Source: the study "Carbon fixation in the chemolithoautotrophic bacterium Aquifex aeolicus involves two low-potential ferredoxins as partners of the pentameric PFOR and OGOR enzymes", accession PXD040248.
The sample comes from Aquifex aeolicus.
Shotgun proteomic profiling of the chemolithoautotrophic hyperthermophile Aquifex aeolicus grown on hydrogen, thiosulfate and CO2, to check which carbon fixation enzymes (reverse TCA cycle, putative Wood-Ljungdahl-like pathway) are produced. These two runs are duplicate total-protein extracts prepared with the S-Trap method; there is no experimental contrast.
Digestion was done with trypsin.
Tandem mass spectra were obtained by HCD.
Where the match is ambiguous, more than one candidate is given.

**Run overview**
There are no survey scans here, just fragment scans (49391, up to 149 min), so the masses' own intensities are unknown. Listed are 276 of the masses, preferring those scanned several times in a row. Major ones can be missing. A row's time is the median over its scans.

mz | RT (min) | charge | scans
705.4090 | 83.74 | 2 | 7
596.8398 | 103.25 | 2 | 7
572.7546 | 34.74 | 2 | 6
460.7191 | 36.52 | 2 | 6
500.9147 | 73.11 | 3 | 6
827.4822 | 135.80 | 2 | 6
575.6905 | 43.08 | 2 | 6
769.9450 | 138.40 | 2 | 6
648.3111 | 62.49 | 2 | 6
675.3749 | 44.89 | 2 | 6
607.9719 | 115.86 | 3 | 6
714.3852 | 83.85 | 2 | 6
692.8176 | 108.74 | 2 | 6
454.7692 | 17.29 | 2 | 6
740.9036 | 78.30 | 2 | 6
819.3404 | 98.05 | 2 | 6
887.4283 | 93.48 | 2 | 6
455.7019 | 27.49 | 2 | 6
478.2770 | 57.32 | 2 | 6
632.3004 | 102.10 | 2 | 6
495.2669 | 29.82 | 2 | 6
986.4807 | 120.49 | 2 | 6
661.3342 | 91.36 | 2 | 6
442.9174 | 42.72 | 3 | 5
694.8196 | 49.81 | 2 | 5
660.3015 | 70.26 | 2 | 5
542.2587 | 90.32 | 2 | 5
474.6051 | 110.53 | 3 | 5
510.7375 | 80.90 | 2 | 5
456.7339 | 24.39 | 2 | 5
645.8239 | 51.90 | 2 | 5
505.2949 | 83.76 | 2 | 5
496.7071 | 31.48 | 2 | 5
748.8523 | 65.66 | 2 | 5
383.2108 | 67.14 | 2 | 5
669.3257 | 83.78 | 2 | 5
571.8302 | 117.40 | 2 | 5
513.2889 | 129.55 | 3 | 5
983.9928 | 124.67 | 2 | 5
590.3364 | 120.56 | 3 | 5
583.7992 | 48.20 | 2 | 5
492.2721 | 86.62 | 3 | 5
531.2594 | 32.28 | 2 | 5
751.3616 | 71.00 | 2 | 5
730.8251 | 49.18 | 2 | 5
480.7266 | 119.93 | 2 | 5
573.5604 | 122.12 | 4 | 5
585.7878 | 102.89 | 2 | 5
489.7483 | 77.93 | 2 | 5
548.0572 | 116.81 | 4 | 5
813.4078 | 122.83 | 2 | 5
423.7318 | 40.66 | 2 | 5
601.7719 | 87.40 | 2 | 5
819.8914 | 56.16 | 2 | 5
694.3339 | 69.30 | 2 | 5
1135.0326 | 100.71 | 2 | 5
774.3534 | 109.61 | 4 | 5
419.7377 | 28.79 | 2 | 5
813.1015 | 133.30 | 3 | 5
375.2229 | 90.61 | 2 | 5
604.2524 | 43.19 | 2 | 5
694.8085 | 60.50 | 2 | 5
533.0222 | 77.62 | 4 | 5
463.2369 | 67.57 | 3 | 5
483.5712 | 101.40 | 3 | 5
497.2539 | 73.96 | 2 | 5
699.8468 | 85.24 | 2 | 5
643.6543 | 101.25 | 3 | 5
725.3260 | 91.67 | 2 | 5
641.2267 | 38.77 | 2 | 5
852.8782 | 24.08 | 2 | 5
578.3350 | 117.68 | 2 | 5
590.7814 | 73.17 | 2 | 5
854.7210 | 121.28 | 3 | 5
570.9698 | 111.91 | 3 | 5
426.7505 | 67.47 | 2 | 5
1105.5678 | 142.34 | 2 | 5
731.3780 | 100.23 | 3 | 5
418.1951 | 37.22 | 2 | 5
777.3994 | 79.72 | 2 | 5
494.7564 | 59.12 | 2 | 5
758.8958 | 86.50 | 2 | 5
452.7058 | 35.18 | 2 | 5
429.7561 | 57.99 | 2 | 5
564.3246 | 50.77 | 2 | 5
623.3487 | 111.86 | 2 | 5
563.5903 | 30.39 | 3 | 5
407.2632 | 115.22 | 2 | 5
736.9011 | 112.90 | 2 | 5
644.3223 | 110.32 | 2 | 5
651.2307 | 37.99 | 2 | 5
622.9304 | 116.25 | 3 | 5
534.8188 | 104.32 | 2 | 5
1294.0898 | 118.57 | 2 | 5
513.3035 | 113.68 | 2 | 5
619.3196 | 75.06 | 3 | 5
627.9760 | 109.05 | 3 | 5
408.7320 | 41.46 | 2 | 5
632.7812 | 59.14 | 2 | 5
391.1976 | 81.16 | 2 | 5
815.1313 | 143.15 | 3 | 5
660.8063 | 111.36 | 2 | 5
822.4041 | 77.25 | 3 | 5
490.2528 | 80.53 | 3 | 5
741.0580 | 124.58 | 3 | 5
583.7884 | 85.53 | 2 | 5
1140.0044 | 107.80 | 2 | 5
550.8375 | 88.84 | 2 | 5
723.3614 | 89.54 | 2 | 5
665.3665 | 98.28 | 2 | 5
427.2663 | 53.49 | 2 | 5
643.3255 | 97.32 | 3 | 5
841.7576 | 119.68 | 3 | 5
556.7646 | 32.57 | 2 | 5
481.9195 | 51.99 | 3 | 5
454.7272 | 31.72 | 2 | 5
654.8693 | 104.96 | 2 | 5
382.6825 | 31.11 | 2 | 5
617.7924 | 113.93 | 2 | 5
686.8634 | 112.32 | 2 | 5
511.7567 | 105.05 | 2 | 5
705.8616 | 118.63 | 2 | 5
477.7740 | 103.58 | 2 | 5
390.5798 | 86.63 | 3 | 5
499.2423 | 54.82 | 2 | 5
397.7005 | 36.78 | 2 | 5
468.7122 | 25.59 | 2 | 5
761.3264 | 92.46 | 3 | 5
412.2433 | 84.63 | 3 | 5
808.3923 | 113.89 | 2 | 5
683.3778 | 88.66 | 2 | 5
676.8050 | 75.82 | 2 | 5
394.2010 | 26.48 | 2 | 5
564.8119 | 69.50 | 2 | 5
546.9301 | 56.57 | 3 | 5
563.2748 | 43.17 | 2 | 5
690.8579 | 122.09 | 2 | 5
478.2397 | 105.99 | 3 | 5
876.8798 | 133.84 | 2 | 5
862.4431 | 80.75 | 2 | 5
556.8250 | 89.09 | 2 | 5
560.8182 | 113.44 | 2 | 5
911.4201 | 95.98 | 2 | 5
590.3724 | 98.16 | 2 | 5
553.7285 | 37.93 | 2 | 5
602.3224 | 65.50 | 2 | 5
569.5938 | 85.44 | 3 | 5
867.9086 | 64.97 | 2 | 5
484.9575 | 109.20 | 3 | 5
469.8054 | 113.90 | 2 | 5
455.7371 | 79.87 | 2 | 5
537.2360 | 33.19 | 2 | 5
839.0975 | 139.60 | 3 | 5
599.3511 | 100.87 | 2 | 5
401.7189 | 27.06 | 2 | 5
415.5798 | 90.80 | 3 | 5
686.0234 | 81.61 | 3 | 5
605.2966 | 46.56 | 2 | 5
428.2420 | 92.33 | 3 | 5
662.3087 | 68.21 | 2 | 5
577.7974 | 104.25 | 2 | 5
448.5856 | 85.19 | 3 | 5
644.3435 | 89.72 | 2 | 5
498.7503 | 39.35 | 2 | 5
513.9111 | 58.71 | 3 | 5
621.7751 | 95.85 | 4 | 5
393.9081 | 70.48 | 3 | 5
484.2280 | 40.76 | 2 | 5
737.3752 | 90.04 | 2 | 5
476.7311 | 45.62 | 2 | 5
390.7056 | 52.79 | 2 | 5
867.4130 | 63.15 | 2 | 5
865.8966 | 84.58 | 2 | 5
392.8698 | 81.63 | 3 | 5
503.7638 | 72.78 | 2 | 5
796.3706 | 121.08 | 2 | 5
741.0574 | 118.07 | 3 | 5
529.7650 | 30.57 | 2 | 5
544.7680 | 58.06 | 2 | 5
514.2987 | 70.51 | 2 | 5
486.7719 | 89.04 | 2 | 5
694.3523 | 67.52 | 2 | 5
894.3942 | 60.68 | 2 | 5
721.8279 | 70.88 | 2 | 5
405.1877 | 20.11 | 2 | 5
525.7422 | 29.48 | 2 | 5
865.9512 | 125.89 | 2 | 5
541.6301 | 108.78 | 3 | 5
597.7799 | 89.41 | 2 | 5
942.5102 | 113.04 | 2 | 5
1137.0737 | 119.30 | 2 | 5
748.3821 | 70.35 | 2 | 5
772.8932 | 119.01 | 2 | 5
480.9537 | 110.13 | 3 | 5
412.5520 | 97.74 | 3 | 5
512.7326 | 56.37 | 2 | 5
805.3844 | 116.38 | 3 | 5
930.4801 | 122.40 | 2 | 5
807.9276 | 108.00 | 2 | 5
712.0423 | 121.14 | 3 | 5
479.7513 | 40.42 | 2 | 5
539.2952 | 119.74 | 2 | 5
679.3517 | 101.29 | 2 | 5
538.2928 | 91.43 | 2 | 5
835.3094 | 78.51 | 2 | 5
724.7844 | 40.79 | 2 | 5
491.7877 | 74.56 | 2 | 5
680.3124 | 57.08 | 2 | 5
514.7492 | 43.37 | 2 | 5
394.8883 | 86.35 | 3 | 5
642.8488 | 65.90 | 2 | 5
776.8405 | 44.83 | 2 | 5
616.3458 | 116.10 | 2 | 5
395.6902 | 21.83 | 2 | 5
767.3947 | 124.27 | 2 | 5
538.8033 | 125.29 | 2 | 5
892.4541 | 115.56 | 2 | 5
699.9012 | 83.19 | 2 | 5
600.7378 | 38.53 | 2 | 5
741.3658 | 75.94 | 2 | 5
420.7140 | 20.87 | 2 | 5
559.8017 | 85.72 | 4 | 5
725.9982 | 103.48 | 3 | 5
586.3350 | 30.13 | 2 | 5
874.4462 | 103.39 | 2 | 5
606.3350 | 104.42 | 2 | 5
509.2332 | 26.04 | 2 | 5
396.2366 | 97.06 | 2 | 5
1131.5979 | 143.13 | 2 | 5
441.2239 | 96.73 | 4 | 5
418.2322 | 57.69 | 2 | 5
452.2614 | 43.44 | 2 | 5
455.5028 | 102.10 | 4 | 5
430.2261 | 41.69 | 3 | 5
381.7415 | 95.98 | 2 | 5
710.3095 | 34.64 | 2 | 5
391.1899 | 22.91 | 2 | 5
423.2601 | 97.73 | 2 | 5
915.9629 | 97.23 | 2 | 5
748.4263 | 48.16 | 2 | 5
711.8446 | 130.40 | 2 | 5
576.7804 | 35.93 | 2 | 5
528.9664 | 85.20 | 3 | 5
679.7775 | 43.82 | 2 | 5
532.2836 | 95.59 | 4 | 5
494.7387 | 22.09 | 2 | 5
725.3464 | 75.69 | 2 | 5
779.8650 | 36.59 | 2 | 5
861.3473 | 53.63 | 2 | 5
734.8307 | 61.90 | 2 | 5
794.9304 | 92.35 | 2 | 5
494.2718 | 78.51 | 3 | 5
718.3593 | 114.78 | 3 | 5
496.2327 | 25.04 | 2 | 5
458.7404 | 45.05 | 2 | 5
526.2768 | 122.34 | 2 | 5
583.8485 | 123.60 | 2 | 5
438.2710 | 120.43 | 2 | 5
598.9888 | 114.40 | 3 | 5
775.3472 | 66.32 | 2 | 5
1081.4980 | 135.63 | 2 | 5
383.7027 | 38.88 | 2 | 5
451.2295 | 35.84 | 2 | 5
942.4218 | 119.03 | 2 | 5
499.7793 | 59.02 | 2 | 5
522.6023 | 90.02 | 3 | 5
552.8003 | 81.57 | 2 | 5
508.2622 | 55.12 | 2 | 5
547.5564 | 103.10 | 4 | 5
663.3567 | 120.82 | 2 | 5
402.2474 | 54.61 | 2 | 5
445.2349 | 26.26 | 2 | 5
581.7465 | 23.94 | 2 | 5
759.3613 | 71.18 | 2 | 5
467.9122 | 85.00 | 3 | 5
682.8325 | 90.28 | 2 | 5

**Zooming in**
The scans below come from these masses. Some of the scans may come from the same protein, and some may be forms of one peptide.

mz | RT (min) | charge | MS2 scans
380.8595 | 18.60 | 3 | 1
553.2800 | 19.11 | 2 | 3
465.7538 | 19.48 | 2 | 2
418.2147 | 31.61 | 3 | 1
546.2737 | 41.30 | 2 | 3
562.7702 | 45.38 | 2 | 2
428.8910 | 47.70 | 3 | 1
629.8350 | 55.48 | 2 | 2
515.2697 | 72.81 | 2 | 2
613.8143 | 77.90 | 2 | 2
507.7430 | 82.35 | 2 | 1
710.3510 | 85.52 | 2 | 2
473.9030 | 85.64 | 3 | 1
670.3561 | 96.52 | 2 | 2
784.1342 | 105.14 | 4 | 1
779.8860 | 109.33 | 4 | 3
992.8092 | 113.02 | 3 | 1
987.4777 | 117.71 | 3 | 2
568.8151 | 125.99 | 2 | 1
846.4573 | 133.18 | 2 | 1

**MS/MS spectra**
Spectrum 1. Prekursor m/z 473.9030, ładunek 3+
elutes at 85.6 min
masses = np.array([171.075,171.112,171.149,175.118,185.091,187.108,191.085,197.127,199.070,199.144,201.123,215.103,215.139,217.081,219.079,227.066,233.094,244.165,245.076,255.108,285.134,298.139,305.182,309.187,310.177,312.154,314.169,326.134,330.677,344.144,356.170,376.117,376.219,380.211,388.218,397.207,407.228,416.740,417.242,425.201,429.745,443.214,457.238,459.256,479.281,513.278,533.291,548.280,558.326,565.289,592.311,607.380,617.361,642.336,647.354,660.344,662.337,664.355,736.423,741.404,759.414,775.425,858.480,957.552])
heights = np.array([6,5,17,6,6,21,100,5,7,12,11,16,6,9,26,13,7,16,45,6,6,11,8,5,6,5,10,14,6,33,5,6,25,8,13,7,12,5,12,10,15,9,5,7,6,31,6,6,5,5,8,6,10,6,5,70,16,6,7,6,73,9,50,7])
Fragment matches: y3 +GTK (305.182); y4 +A (376.219); y5 +H (513.278); y6 +F (660.344); y6^2 (330.677); y7 +V (759.414); y7^2 (380.211); y8 +V (858.480); y8^2 (429.745); y9 +V (957.552); y9^2 (479.281); b2 +SM (219.079); y6-18 (642.336); y7-18 (741.404); y11-18^2 (592.311); a2 (191.085); int VV-28 (171.149); int DV-28 (187.108); int VV (199.144); int DV (215.103); int ED-28 (217.081); int ED-18 (227.066); int ED (245.076); int FH (285.134); int DVV (314.169); int EDV-18 (326.134); int EDV (344.144); int FHA (356.170); int MED (376.117); int EDVV (443.214)
Putative peptide: SMEDVVVFHAGTK (prob. 99%)
Source protein: Phosphoribosylamine--glycine ligase (purD, O66949)

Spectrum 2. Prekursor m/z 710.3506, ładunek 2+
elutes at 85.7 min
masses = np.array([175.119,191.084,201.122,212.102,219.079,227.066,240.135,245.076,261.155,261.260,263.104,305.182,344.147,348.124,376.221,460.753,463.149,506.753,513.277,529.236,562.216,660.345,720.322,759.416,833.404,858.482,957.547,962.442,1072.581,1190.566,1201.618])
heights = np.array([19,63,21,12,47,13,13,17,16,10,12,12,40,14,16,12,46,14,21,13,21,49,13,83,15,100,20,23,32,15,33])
The same neutral mass as scan 1, in a different charge state and at about the same time. Recurring here: scan 1's b2, y3, y4, y5, y6, y7, y8 and y9.
Fragment matches: y3 +GTK (305.182); y4 +A (376.221); y5 +H (513.277); y6 +F (660.345); y7 +V (759.416); y8 +V (858.482); y9 +V (957.547); y10 +D (1072.581); y11 +E (1201.618); b2 +SM (219.079); b3 +E (348.124); b4 +D (463.149); b5 +V (562.216); a2 (191.084); int ED-18 (227.066); int ED (245.076); int EDV (344.147)
Putative peptide: SMEDVVVFHAGTK (prob. 99%)
Source protein: Phosphoribosylamine--glycine ligase (purD, O66949)

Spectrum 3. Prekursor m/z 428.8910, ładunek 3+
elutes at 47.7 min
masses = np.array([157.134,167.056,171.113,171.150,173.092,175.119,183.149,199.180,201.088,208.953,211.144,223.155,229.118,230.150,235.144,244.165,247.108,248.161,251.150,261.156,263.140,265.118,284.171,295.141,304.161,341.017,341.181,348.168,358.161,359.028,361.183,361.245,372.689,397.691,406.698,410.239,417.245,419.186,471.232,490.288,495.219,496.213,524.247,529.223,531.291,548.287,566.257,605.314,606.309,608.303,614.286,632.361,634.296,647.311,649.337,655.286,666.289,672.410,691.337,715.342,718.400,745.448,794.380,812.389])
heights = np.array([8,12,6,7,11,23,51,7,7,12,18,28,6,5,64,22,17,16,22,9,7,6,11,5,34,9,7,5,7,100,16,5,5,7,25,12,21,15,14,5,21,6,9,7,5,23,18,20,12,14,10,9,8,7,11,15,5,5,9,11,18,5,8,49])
Fragment matches: y2 +HK (284.171); y5 +SQD (614.286); y6 +T (715.342); y7 +P (812.389); y7^2 (406.698); b2 +YV (263.140); y7-18 (794.380); y7-18^2 (397.691); a2 (235.144)
Putative peptide: YVPLPTSQDHK (prob. 99%)
Source protein: Phosphoribosylamine--glycine ligase (purD, O66949)

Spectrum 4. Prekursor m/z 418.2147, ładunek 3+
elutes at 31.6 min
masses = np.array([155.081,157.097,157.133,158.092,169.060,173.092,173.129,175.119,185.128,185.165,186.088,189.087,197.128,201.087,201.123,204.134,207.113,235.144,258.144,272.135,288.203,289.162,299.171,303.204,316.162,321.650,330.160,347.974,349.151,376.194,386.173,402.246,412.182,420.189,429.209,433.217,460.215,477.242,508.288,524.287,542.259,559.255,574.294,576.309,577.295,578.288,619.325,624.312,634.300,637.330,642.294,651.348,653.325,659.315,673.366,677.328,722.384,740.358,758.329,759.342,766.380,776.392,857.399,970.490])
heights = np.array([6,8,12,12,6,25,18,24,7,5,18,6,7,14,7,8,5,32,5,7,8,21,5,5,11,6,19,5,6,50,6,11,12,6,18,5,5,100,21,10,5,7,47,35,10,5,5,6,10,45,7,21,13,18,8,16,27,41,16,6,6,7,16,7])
Fragment matches: y1 +R (175.119); y3 +GG (289.162); y4 +S (376.194); y5 +T (477.242); y6 +V (576.309); b2 +KE (258.144); b4 +GN (429.209); b6 +FT (677.328); b7 +V (776.392); y1-17 (158.092); y3-17 (272.135); y5-17 (460.215); b4-17 (412.182); b5-17 (559.255); b6-18 (659.315); b6-18^2 (330.160); int GNFT (420.189)
Putative peptide: KEGNFTVTSGGR (prob. 99%)
Source protein: Phosphoribosylamine--glycine ligase (purD, O66949)
Likely co-fragmented peptide: VGQIVSEHEEK (3+), giving b2 (157.097); y4 (542.259); y6 (758.329); y7 (857.399); y8 (970.490)

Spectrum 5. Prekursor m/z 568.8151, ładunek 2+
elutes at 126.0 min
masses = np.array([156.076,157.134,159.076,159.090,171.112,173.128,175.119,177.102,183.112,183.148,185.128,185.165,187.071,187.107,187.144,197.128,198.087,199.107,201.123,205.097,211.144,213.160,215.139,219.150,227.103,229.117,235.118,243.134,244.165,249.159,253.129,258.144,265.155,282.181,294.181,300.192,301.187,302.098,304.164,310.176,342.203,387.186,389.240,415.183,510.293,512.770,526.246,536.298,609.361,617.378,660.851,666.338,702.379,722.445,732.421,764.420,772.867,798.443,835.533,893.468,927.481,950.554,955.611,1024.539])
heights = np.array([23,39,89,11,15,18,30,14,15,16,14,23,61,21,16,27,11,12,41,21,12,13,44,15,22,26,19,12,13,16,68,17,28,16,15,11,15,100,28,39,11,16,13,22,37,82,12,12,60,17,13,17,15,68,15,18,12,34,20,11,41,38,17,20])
Fragment matches: y2 +YK (310.176); y4 +SL (510.293); y5 +V (609.361); y6 +I (722.445); y7 +L (835.533); y8 +D (950.554); b2 +DA (187.071); b3 +D (302.098); b4 +L (415.183); a2 (159.076); a4 (387.186); int IVS-18 (282.181); int IVS (300.192); int DLI (342.203)
Putative peptide: DADLIVSLYK (prob. 99%)
Source protein: Tetratricopeptide repeat protein (aq_1185, O67245)

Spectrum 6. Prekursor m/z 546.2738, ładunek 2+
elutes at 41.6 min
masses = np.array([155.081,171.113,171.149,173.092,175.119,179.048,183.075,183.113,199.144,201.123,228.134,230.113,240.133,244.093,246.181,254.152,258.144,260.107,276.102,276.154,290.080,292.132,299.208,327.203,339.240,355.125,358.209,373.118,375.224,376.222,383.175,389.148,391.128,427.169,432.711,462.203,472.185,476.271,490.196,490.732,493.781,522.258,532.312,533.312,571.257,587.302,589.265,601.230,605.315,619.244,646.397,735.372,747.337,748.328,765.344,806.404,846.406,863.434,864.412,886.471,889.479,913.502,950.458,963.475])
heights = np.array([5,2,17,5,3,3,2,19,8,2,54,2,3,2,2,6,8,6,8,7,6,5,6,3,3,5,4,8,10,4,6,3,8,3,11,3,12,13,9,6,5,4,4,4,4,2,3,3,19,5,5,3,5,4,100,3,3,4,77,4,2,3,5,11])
Fragment matches: y2 +EK (276.154); y3 +V (375.224); y4 +T (476.271); y5 +E (605.315); y6 +C[+57.0215] (765.344); y6^2 (383.175); y7 +V (864.412); y7^2 (432.711); y8 +V (963.475); b3 +GAV (228.134); b4 +V (327.203); y2-18 (258.144); y5-18 (587.302); y6-18 (747.337); y7-18 (846.406); a4 (299.208); int AV (171.113); int VV-28 (171.149); int TV-18 (183.113); int VV (199.144); int TV (201.123); int VC[+57.0215] (260.107); int C[+57.0215]E (290.080); int C[+57.0215]ET-18 (373.118); int VC[+57.0215]E (389.148); int C[+57.0215]ET (391.128); int VC[+57.0215]ET (490.196)
Putative peptide: GAVVC[+57.0215]ETVEK (prob. 99%)
Source protein: Phosphoribosylamine--glycine ligase (purD, O66949)

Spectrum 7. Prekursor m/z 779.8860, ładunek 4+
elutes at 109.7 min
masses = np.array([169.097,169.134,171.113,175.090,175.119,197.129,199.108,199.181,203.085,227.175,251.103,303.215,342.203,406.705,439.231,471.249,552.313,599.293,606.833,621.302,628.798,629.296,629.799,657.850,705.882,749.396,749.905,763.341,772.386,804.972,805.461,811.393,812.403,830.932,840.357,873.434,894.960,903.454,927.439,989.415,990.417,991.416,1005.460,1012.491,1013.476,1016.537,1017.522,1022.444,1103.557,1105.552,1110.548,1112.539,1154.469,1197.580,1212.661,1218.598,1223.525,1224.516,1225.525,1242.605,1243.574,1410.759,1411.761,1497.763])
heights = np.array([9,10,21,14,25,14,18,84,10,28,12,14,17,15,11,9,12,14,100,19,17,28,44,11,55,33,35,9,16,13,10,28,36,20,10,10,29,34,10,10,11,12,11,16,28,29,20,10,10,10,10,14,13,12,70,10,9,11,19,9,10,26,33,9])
Fragment matches: y1 +R (175.119); y2 +K (303.215); y7 (903.454); y8 +I (1016.537); y10 +PV (1212.661); y10^2 (606.833); y12 +PT (1410.759); y12^2 (705.882); y13^2 +S (749.396); y14^2 +Y (830.932); y16^2 +GA (894.960); b2 +LL (227.175); b3 +D (342.203); b4 +E (471.249); b12 (1197.580); b12^2 (599.293); y6-17 (772.386); a2 (199.181); int PV-28 (169.134); int PT-28 (171.113); int PV (197.129); int PT (199.108); int YS (251.103); y13^2 iso1 (749.905); y12 iso1 (1411.761)
Putative peptide: LLDEDKGPNTGGMGAYSPTPVINEEVEKR (prob. 90%)
Source protein: Phosphoribosylamine--glycine ligase (purD, O66949)

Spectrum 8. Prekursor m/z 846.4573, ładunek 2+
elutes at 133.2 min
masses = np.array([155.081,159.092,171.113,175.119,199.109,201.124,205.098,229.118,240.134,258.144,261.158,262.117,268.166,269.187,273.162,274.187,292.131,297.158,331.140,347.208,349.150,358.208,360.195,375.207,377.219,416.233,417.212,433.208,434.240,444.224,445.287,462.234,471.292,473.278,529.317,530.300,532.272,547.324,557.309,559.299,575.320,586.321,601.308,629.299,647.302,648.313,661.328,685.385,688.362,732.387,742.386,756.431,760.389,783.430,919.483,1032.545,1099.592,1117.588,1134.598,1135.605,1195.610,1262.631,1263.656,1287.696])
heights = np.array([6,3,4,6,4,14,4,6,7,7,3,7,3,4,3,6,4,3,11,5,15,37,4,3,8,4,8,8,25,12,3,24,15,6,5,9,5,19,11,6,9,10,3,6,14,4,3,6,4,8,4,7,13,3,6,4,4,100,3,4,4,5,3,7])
Fragment matches: y3 +GGK (261.158); y4 +P (358.208); y5 +L (471.292); y6 +D (586.321); y7 +V (685.385); y8 +A (756.431); y9 +Y (919.483); y11 +PT (1117.588); y11^2 (559.299); y13 +GI (1287.696); b2 +LS (201.124); b3 +G (258.144); b5 +FG (462.234); b6 +I (575.320); y11-18 (1099.592); b3-18 (240.134); b5-18 (444.224); b6-18 (557.309); a5 (434.240); a6 (547.324); int PG (155.081); int GI (171.113); int PT (199.109); int GF (205.098); int DL (229.118); int GFG (262.117); int GIP (268.166); int SGF (292.131); int SGFG (349.150); int PTYA (433.208); int PTYAVD (647.302)
Putative peptide: LSGFGIPTYAVDLPGGK (prob. 99%)
Source protein: Putative L-lysine 2,3-aminomutase aq_454 (aq_454, O66761)

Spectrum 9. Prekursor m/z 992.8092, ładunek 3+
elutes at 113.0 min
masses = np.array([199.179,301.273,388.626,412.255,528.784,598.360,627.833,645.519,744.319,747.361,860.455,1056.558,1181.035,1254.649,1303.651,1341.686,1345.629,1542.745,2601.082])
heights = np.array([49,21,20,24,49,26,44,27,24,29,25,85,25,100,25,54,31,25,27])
Fragment matches: y6 (747.361); y9 +PVI (1056.558); y9^2 (528.784); y11 +PT (1254.649); y11^2 (627.833); y12 +S (1341.686); a2 (199.179)
Putative peptide: LLDEDKGPNTGGM[+15.9949]GAYSPTPVINEEVEK (prob. 60%)
Source protein: Phosphoribosylamine--glycine ligase (purD, O66949), if the peptide is right

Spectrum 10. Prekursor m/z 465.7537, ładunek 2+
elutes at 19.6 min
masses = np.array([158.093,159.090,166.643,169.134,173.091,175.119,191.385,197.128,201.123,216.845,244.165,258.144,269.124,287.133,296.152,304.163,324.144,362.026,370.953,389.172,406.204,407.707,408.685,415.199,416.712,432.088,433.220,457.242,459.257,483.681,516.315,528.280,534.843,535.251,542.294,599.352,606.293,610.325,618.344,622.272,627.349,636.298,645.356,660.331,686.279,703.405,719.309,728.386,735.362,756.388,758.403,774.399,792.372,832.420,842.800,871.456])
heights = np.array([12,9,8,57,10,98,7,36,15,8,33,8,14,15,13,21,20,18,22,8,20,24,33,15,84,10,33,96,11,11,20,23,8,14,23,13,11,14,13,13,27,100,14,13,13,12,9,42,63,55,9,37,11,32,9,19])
Fragment matches: y1 +R (175.119); y2 +E (304.163); y4 +IV (516.315); y5 +E (645.356); y6 +E (774.399); b3 +REE (415.199); b4 +I (528.280); b5 +V (627.349); b6 +E (756.388); y1-17 (158.093); y2-17 (287.133); b2-17 (269.124); b5-17 (610.325); a5 (599.352); precursor-17^2 (457.242)
Putative peptide: REEIVER (prob. 99%)
Source protein: Phosphoribosylamine--glycine ligase (purD, O66949)

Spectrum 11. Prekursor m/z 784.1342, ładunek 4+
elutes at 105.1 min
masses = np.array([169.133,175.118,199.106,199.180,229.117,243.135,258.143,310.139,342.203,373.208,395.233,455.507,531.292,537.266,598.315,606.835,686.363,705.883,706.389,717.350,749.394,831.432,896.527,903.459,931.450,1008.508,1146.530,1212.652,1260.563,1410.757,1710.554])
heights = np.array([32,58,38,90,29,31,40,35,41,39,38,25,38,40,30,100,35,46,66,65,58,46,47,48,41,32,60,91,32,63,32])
Fragment matches: y1 +R (175.118); y7 (903.459); y10 +PVI (1212.652); y10^2 (606.835); y12 +PT (1410.757); y12^2 (705.883); y13^2 +S (749.394); b3 +LLD (342.203); y10-17^2 (598.315); a2 (199.180); int PT (199.106); int LD (229.117); int EK (258.143); y12^2 iso1 (706.389)
Putative peptide: LLDEDKGPNTGGM[+15.9949]GAYSPTPVINEEVEKR with an M+1 precursor (prob. 60%)
Source protein: Phosphoribosylamine--glycine ligase (purD, O66949), if the peptide is right

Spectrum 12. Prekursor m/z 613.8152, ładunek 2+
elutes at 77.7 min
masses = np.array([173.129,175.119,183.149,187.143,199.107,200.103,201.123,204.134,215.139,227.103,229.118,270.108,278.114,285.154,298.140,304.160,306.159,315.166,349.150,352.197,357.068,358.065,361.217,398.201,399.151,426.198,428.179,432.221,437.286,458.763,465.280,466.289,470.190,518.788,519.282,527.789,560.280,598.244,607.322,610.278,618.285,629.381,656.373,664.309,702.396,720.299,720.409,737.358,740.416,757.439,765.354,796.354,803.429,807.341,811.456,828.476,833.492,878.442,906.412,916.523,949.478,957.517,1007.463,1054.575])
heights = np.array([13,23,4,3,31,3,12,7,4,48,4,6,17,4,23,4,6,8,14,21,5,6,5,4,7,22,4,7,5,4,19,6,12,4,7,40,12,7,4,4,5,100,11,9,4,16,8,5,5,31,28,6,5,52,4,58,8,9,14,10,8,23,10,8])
Fragment matches: y1 +R (175.119); y2 +M (306.159); y5 +PIL (629.381); y6 +Q (757.439); y7 +A (828.476); y8 +E (957.517); y9 +P (1054.575); y9^2 (527.789); b3 +GDP (270.108); b4 +E (399.151); b5 +A (470.190); b6 +Q (598.244); y6-17 (740.416); y7-17 (811.456); y9-18^2 (518.788); int PEA (298.140); int PEAQ (426.198)
Putative peptide: GDPEAQPILMR (prob. 99%)
Source protein: Phosphoribosylamine--glycine ligase (purD, O66949)

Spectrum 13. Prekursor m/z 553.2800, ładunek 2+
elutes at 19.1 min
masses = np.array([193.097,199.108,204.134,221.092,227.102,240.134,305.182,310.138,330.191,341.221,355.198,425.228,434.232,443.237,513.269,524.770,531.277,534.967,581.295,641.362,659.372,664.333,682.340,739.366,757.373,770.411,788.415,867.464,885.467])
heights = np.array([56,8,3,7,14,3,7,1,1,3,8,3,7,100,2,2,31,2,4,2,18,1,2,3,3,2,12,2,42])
Fragment matches: y2 +GK (204.134); y3 +T (305.182); y5 +PE (531.277); y6 +K (659.372); y6^2 (330.191); y7 +E (788.415); y8 +P (885.467); y8^2 (443.237); y9^2 +Y (524.770); b2 +GY (221.092); y5-18 (513.269); y6-18 (641.362); y7-18 (770.411); y8-18 (867.464); a2 (193.097); int PE-28 (199.108); int PE (227.102); int PEK (355.198); int PEKPE (581.295); int PEKPET (682.340)
Putative peptide: GYPEKPETGK (prob. 99%)
Source protein: Phosphoribosylamine--glycine ligase (purD, O66949)

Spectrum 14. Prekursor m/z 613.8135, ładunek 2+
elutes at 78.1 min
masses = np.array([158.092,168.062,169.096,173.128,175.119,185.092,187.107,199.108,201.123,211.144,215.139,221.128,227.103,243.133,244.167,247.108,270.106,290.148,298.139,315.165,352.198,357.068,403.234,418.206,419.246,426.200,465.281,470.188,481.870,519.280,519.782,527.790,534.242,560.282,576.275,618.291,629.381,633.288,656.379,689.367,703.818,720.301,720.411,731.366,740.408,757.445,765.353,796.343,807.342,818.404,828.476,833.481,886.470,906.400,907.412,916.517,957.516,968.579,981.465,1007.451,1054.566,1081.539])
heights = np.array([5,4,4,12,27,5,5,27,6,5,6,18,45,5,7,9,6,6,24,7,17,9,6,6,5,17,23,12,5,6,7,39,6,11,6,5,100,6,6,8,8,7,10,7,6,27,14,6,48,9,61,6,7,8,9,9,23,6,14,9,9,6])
Same precursor as scan 12 and at about the same time. Shared peaks include that scan's b5, y1, y5, y6, y7, y8, y9 and y9^2.
Fragment matches: y1 +R (175.119); y3 +LM (419.246); y5 +PI (629.381); y6 +Q (757.445); y7 +A (828.476); y8 +E (957.516); y9 +P (1054.566); y9^2 (527.790); b3 +GDP (270.106); b5 +EA (470.188); y1-17 (158.092); y6-17 (740.408); y9-17^2 (519.280); int PEA (298.139); int PEAQ (426.200); y9-17^2 iso1 (519.782)
Putative peptide: GDPEAQPILMR (prob. 99%)
Source protein: Phosphoribosylamine--glycine ligase (purD, O66949)

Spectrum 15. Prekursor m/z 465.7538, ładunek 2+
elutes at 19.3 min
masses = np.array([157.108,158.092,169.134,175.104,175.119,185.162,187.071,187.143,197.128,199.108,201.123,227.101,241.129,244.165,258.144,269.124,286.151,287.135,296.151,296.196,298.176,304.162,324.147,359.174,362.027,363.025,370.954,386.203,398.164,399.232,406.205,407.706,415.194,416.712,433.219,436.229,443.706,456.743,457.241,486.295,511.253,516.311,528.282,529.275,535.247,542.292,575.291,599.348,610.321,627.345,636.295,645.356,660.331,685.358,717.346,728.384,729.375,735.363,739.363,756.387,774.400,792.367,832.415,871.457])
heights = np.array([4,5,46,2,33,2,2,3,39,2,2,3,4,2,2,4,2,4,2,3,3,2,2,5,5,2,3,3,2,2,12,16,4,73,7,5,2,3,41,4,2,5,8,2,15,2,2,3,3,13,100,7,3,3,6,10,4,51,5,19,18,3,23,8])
Same precursor as scan 10 and at about the same time. The peaks in common include scan 10's b4, b5, b6, y1, y2, y4, y5 and y6.
Fragment matches: y1 +R (175.119); y2 +E (304.162); y4 +IV (516.311); y5 +E (645.356); y6 +E (774.400); b2 +RE (286.151); b3 +E (415.194); b4 +I (528.282); b5 +V (627.345); b6 +E (756.387); y1-18 (157.108); y1-17 (158.092); y2-17 (287.135); y3-17 (386.203); b2-17 (269.124); b3-17 (398.164); b4-17 (511.253); b5-17 (610.321); b6-17 (739.363); a5 (599.348); precursor-18^2 (456.743); precursor-17^2 (457.241)
Putative peptide: REEIVER (prob. 99%)
Source protein: Phosphoribosylamine--glycine ligase (purD, O66949)

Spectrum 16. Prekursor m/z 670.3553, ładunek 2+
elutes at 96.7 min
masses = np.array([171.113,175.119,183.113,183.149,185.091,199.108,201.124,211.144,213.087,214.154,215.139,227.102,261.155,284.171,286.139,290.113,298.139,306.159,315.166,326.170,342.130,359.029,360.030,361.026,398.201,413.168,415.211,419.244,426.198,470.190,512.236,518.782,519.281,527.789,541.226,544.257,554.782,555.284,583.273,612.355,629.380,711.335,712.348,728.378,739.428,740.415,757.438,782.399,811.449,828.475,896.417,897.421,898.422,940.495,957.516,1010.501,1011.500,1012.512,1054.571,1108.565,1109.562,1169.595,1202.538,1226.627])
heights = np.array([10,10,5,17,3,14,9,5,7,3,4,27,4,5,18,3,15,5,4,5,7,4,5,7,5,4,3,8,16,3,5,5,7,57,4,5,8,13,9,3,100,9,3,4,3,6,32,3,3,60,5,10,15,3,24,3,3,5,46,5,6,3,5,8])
Against scan 12, this peptide measures about 113.08 Da heavier. The peaks in common include that scan's y1, y2, y5, y6, y7, y8, y9 and y9^2. Moved by the same mass: scan 12's b4 to 512.236 (b5 here), b5 to 583.273 (b6 here), b6 to 711.335 (b7 here).
Fragment matches: y1 +R (175.119); y2 +M (306.159); y3 +L (419.244); y5 +PI (629.380); y6 +Q (757.438); y7 +A (828.475); y8 +E (957.516); y9 +P (1054.571); y9^2 (527.789); y10 +D (1169.595); y11 +G (1226.627); b2 +LG (171.113); b3 +D (286.139); b5 +PE (512.236); b6 +A (583.273); b7 +Q (711.335); y5-17 (612.355); y6-17 (740.415); y7-17 (811.449); y8-17 (940.495); y9-18^2 (518.782); y9-17^2 (519.281); int PI-28 (183.149); int DP-28 (185.091); int PE-28 (199.108); int PI (211.144); int DP (213.087); int PE (227.102); int PEA (298.139); int DPE (342.130); int DPEA (413.168); int PEAQ (426.198)
Putative peptide: LGDPEAQPILMR (prob. 99%)
Source protein: Phosphoribosylamine--glycine ligase (purD, O66949)

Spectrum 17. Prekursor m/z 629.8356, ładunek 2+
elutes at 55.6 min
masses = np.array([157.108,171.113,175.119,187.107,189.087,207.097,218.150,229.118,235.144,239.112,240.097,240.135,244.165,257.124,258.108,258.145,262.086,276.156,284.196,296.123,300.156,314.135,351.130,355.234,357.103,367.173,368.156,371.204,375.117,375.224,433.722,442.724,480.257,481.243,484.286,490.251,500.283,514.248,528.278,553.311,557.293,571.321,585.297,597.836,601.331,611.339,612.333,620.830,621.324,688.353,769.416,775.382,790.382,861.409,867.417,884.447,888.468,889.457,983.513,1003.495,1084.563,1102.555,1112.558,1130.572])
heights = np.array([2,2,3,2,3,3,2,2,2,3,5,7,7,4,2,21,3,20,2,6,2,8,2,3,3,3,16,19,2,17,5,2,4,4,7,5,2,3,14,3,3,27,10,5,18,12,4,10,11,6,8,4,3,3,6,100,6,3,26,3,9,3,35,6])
Fragment matches: y2 +EK (276.156); y3 +V (375.224); y4 +D (490.251); y6 +PT (688.353); y7 +S (775.382); y8 +I (888.468); y9 +D (1003.495); y10 +V (1102.555); b3 +RVD (371.204); b4 +I (484.286); b5 +S (571.321); b7 +PT (769.416); b8 +D (884.447); b8^2 (442.724); b9 +V (983.513); b10 +E (1112.558); y2-18 (258.145); b5-18 (553.311); b8-17 (867.417); b8-18^2 (433.722); a10 (1084.563); precursor-18^2 (620.830); precursor-17^2 (621.324); int DI (229.118); int PTD-18 (296.123); int PTD (314.135)
Putative peptide: RVDISPTDVEK (prob. 99%)
Source protein: Phosphoribosylamine--glycine ligase (purD, O66949)

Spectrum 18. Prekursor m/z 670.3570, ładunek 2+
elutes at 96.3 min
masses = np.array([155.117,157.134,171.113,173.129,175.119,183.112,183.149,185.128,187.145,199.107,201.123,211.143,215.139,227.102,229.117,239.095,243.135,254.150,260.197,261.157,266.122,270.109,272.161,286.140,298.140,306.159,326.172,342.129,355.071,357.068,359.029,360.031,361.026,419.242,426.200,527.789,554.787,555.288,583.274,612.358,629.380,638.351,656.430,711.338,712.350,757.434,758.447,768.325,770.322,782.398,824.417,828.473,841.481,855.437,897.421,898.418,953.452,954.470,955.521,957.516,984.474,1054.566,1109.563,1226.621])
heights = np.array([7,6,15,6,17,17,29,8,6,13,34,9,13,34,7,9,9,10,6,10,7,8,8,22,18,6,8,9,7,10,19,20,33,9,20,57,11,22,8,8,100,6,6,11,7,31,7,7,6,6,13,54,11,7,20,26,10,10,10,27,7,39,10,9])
The same precursor as scan 16 and at about the same time. Recurring here: that scan's y3, y5, y6, y7, y8, y9, y9^2 and y11.
Fragment matches: y1 +R (175.119); y2 +M (306.159); y3 +L (419.242); y5 +PI (629.380); y6 +Q (757.434); y7 +A (828.473); y8 +E (957.516); y9 +P (1054.566); y9^2 (527.789); y11 +GD (1226.621); b2 +LG (171.113); b3 +D (286.140); b6 +PEA (583.274); b7 +Q (711.338); y5-17 (612.358); int PI-28 (183.149); int PE-28 (199.107); int PI (211.143); int PE (227.102); int GDP (270.109); int PEA (298.140); int DPE (342.129); int PEAQ (426.200)
Putative peptide: LGDPEAQPILMR (prob. 99%)
Source protein: Phosphoribosylamine--glycine ligase (purD, O66949)

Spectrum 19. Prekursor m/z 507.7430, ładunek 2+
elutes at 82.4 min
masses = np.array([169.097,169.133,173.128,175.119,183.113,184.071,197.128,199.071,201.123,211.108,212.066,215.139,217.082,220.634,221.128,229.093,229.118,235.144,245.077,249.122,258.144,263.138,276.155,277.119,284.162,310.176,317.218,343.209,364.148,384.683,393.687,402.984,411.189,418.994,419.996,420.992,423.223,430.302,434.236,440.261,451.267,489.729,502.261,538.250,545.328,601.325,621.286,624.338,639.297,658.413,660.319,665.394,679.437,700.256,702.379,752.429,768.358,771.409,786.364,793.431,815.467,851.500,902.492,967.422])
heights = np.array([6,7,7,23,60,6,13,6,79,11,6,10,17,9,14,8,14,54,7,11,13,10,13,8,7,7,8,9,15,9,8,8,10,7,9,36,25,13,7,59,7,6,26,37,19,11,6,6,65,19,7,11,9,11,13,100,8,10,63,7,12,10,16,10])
Fragment matches: y2 +EK (276.155); y3 +F (423.223); y4 +D (538.250); y5 +T (639.297); y6 +F (786.364); y6^2 (393.687); b2 +EV (229.118); y2-18 (258.144); y5-18 (621.286); y6-18 (768.358); y6-18^2 (384.683); b2-18 (211.108); a2 (201.123); int FTD (364.148)
Putative peptide: EVFTDFEK (prob. 99%)
Source protein: Phosphoribosylamine--glycine ligase (purD, O66949)

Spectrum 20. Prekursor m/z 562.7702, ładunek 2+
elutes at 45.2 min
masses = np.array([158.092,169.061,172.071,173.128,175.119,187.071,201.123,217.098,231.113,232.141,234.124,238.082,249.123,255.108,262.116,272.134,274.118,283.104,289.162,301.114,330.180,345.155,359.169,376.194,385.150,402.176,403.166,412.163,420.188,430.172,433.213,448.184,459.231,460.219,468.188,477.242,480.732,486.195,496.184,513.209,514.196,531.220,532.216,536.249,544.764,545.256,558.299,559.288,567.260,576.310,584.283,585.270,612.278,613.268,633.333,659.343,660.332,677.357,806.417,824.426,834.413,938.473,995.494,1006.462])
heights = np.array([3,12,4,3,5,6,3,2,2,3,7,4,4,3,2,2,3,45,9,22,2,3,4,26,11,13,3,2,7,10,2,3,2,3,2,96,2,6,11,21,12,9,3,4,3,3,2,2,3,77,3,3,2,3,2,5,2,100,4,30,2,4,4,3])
Against scan 4, the neutral mass is about 128.10 Da lighter. Recurring here: scan 4's y1, y3, y4, y5 and y6. Shifted by that mass: scan 4's b4 to 301.114 (b3 here).
Fragment matches: y1 +R (175.119); y2 +G (232.141); y3 +G (289.162); y4 +S (376.194); y5 +T (477.242); y6 +V (576.310); y7 +T (677.357); y8 +F (824.426); y9 +N (938.473); y10 +G (995.494); b2 +EG (187.071); b3 +N (301.114); b4 +F (448.184); y1-17 (158.092); y3-17 (272.134); y4-17 (359.169); y5-18 (459.231); y5-17 (460.219); y6-18 (558.299); y6-17 (559.288); y7-18 (659.343); y7-17 (660.332); y7-18^2 (330.180); y8-18 (806.417); b2-18 (169.061); b3-18 (283.104); b4-18 (430.172); b5-18 (531.220); a4 (420.188); int GN (172.071); int TV-28 (173.128); int TV (201.123); int FT-18 (231.113); int NF-28 (234.124); int FT (249.123); int NF (262.116)
Putative peptide: EGNFTVTSGGR (prob. 99%)
Source protein: Phosphoribosylamine--glycine ligase (purD, O66949)

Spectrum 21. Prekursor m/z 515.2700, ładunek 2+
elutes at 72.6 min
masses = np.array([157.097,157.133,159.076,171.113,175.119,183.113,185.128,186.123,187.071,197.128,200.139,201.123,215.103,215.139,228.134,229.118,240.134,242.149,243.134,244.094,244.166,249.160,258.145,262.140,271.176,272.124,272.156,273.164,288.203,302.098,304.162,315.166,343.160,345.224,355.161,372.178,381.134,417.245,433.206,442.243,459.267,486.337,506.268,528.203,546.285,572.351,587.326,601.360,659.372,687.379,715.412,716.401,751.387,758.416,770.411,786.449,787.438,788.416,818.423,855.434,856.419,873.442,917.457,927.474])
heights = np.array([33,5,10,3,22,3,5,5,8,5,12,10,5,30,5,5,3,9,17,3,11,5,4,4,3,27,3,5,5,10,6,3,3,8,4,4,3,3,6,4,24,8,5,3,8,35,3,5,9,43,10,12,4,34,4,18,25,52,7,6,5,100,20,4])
Fragment matches: no ion series assigned
Putative peptide: not identified

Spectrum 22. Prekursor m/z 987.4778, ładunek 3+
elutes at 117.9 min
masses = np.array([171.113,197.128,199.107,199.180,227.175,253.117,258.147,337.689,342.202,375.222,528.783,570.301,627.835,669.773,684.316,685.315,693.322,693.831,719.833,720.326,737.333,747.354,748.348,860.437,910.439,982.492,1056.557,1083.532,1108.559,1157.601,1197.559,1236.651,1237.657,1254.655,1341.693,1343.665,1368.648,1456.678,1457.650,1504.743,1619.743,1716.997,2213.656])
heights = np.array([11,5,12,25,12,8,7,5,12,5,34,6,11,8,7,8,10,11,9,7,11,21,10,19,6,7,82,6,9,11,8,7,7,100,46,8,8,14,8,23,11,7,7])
Relative to scan 7, the neutral mass is about 156.10 Da lighter. Recurring here: scan 7's b2, b3 and b12. Shifted by that mass, divided by the ion's charge: that scan's y7 to 747.354 (y6 here), y8 to 860.437 (y7 here), y10 to 1056.557 (y9 here), y10^2 to 528.783 (y9^2 here), y12 to 1254.655 (y11 here).
Fragment matches: y3 +VEK (375.222); y6 +NEE (747.354); y7 +I (860.437); y9 +PV (1056.557); y9^2 (528.783); y10 +T (1157.601); y11 +P (1254.655); y11^2 (627.835); y12 +S (1341.693); y13 +Y (1504.743); b2 +LL (227.175); b3 +D (342.202); b9 (982.492); b10 +T (1083.532); b12 +GG (1197.559); b14^2 +MG (693.322); b15 +A (1456.678); b16 +Y (1619.743); y2-18 (258.147); y10-18^2 (570.301); y11-18 (1236.651); b14-18^2 (684.316); b15-18^2 (719.833); b15-17^2 (720.326); a2 (199.180); int PT-28 (171.113); int PV (197.128); int PT (199.107); y11-18 iso1 (1237.657)
Putative peptide: LLDEDKGPNTGGMGAYSPTPVINEEVEK (prob. 99%)
Source protein: Phosphoribosylamine--glycine ligase (purD, O66949)

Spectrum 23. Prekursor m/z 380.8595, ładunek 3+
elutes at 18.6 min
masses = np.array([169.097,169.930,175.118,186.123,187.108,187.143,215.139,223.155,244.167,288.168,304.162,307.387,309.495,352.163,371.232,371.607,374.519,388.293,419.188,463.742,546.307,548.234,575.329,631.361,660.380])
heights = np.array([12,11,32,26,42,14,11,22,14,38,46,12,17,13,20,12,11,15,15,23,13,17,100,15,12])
Fragment matches: y1 +R (175.118); y2 +E (304.162); y3 +D (419.188); y4 +E (548.234); y7^2 +HIK (463.742); y7^3 (309.495); b3 +DVH (352.163); b5-18 (575.329); b5-18^2 (288.168); a2 (187.108); int IKE (371.232)
Putative peptide: DVHIKEDER (prob. 99%)
Source protein: Phosphoribosylamine--glycine ligase (purD, O66949)

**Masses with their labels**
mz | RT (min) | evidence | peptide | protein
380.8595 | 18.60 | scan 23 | DVHIKEDER | purD
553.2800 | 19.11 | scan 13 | GYPEKPETGK | purD
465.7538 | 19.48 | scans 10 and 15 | REEIVER | purD
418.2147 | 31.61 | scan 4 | KEGNFTVTSGGR | purD
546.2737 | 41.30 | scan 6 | GAVVC[+57.0215]ETVEK | purD
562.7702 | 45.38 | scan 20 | EGNFTVTSGGR | purD
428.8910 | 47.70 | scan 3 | YVPLPTSQDHK | purD
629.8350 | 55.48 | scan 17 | RVDISPTDVEK | purD
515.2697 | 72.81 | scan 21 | unknown | -
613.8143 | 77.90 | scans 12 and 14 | GDPEAQPILMR | purD
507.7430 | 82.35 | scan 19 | EVFTDFEK | purD
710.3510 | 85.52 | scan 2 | SMEDVVVFHAGTK | purD
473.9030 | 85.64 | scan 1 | SMEDVVVFHAGTK | purD
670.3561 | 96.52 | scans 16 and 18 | LGDPEAQPILMR | purD
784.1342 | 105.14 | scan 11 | LLDEDKGPNTGGM[+15.9949]GAYSPTPVINEEVEKR with an M+1 precursor (uncertain) | purD, if the peptide is right
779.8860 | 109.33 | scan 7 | LLDEDKGPNTGGMGAYSPTPVINEEVEKR | purD
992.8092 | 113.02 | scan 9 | LLDEDKGPNTGGM[+15.9949]GAYSPTPVINEEVEK (uncertain) | purD, if the peptide is right
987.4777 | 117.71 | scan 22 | LLDEDKGPNTGGMGAYSPTPVINEEVEK | purD
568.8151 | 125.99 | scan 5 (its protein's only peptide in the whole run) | DADLIVSLYK | Tetratricopeptide repeat protein (O67245) (rests on one peptide)
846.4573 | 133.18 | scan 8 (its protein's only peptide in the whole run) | LSGFGIPTYAVDLPGGK | aq_454 (rests on one peptide)

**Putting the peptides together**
- Scans 1, 2, 3, 4, 6, 7, 10, 12, 13, 14, 15, 16, 17, 18, 19, 20, 22 and 23: 14 peptides of Phosphoribosylamine--glycine ligase (purD, O66949). These scans cover residues 43-53, 121-128, 152-161, 204-214, 216-244, 246-252, 288-299, 316-324, 335-344 and 354-378 of its 424 residues. Scans 9 and 11 may belong here too.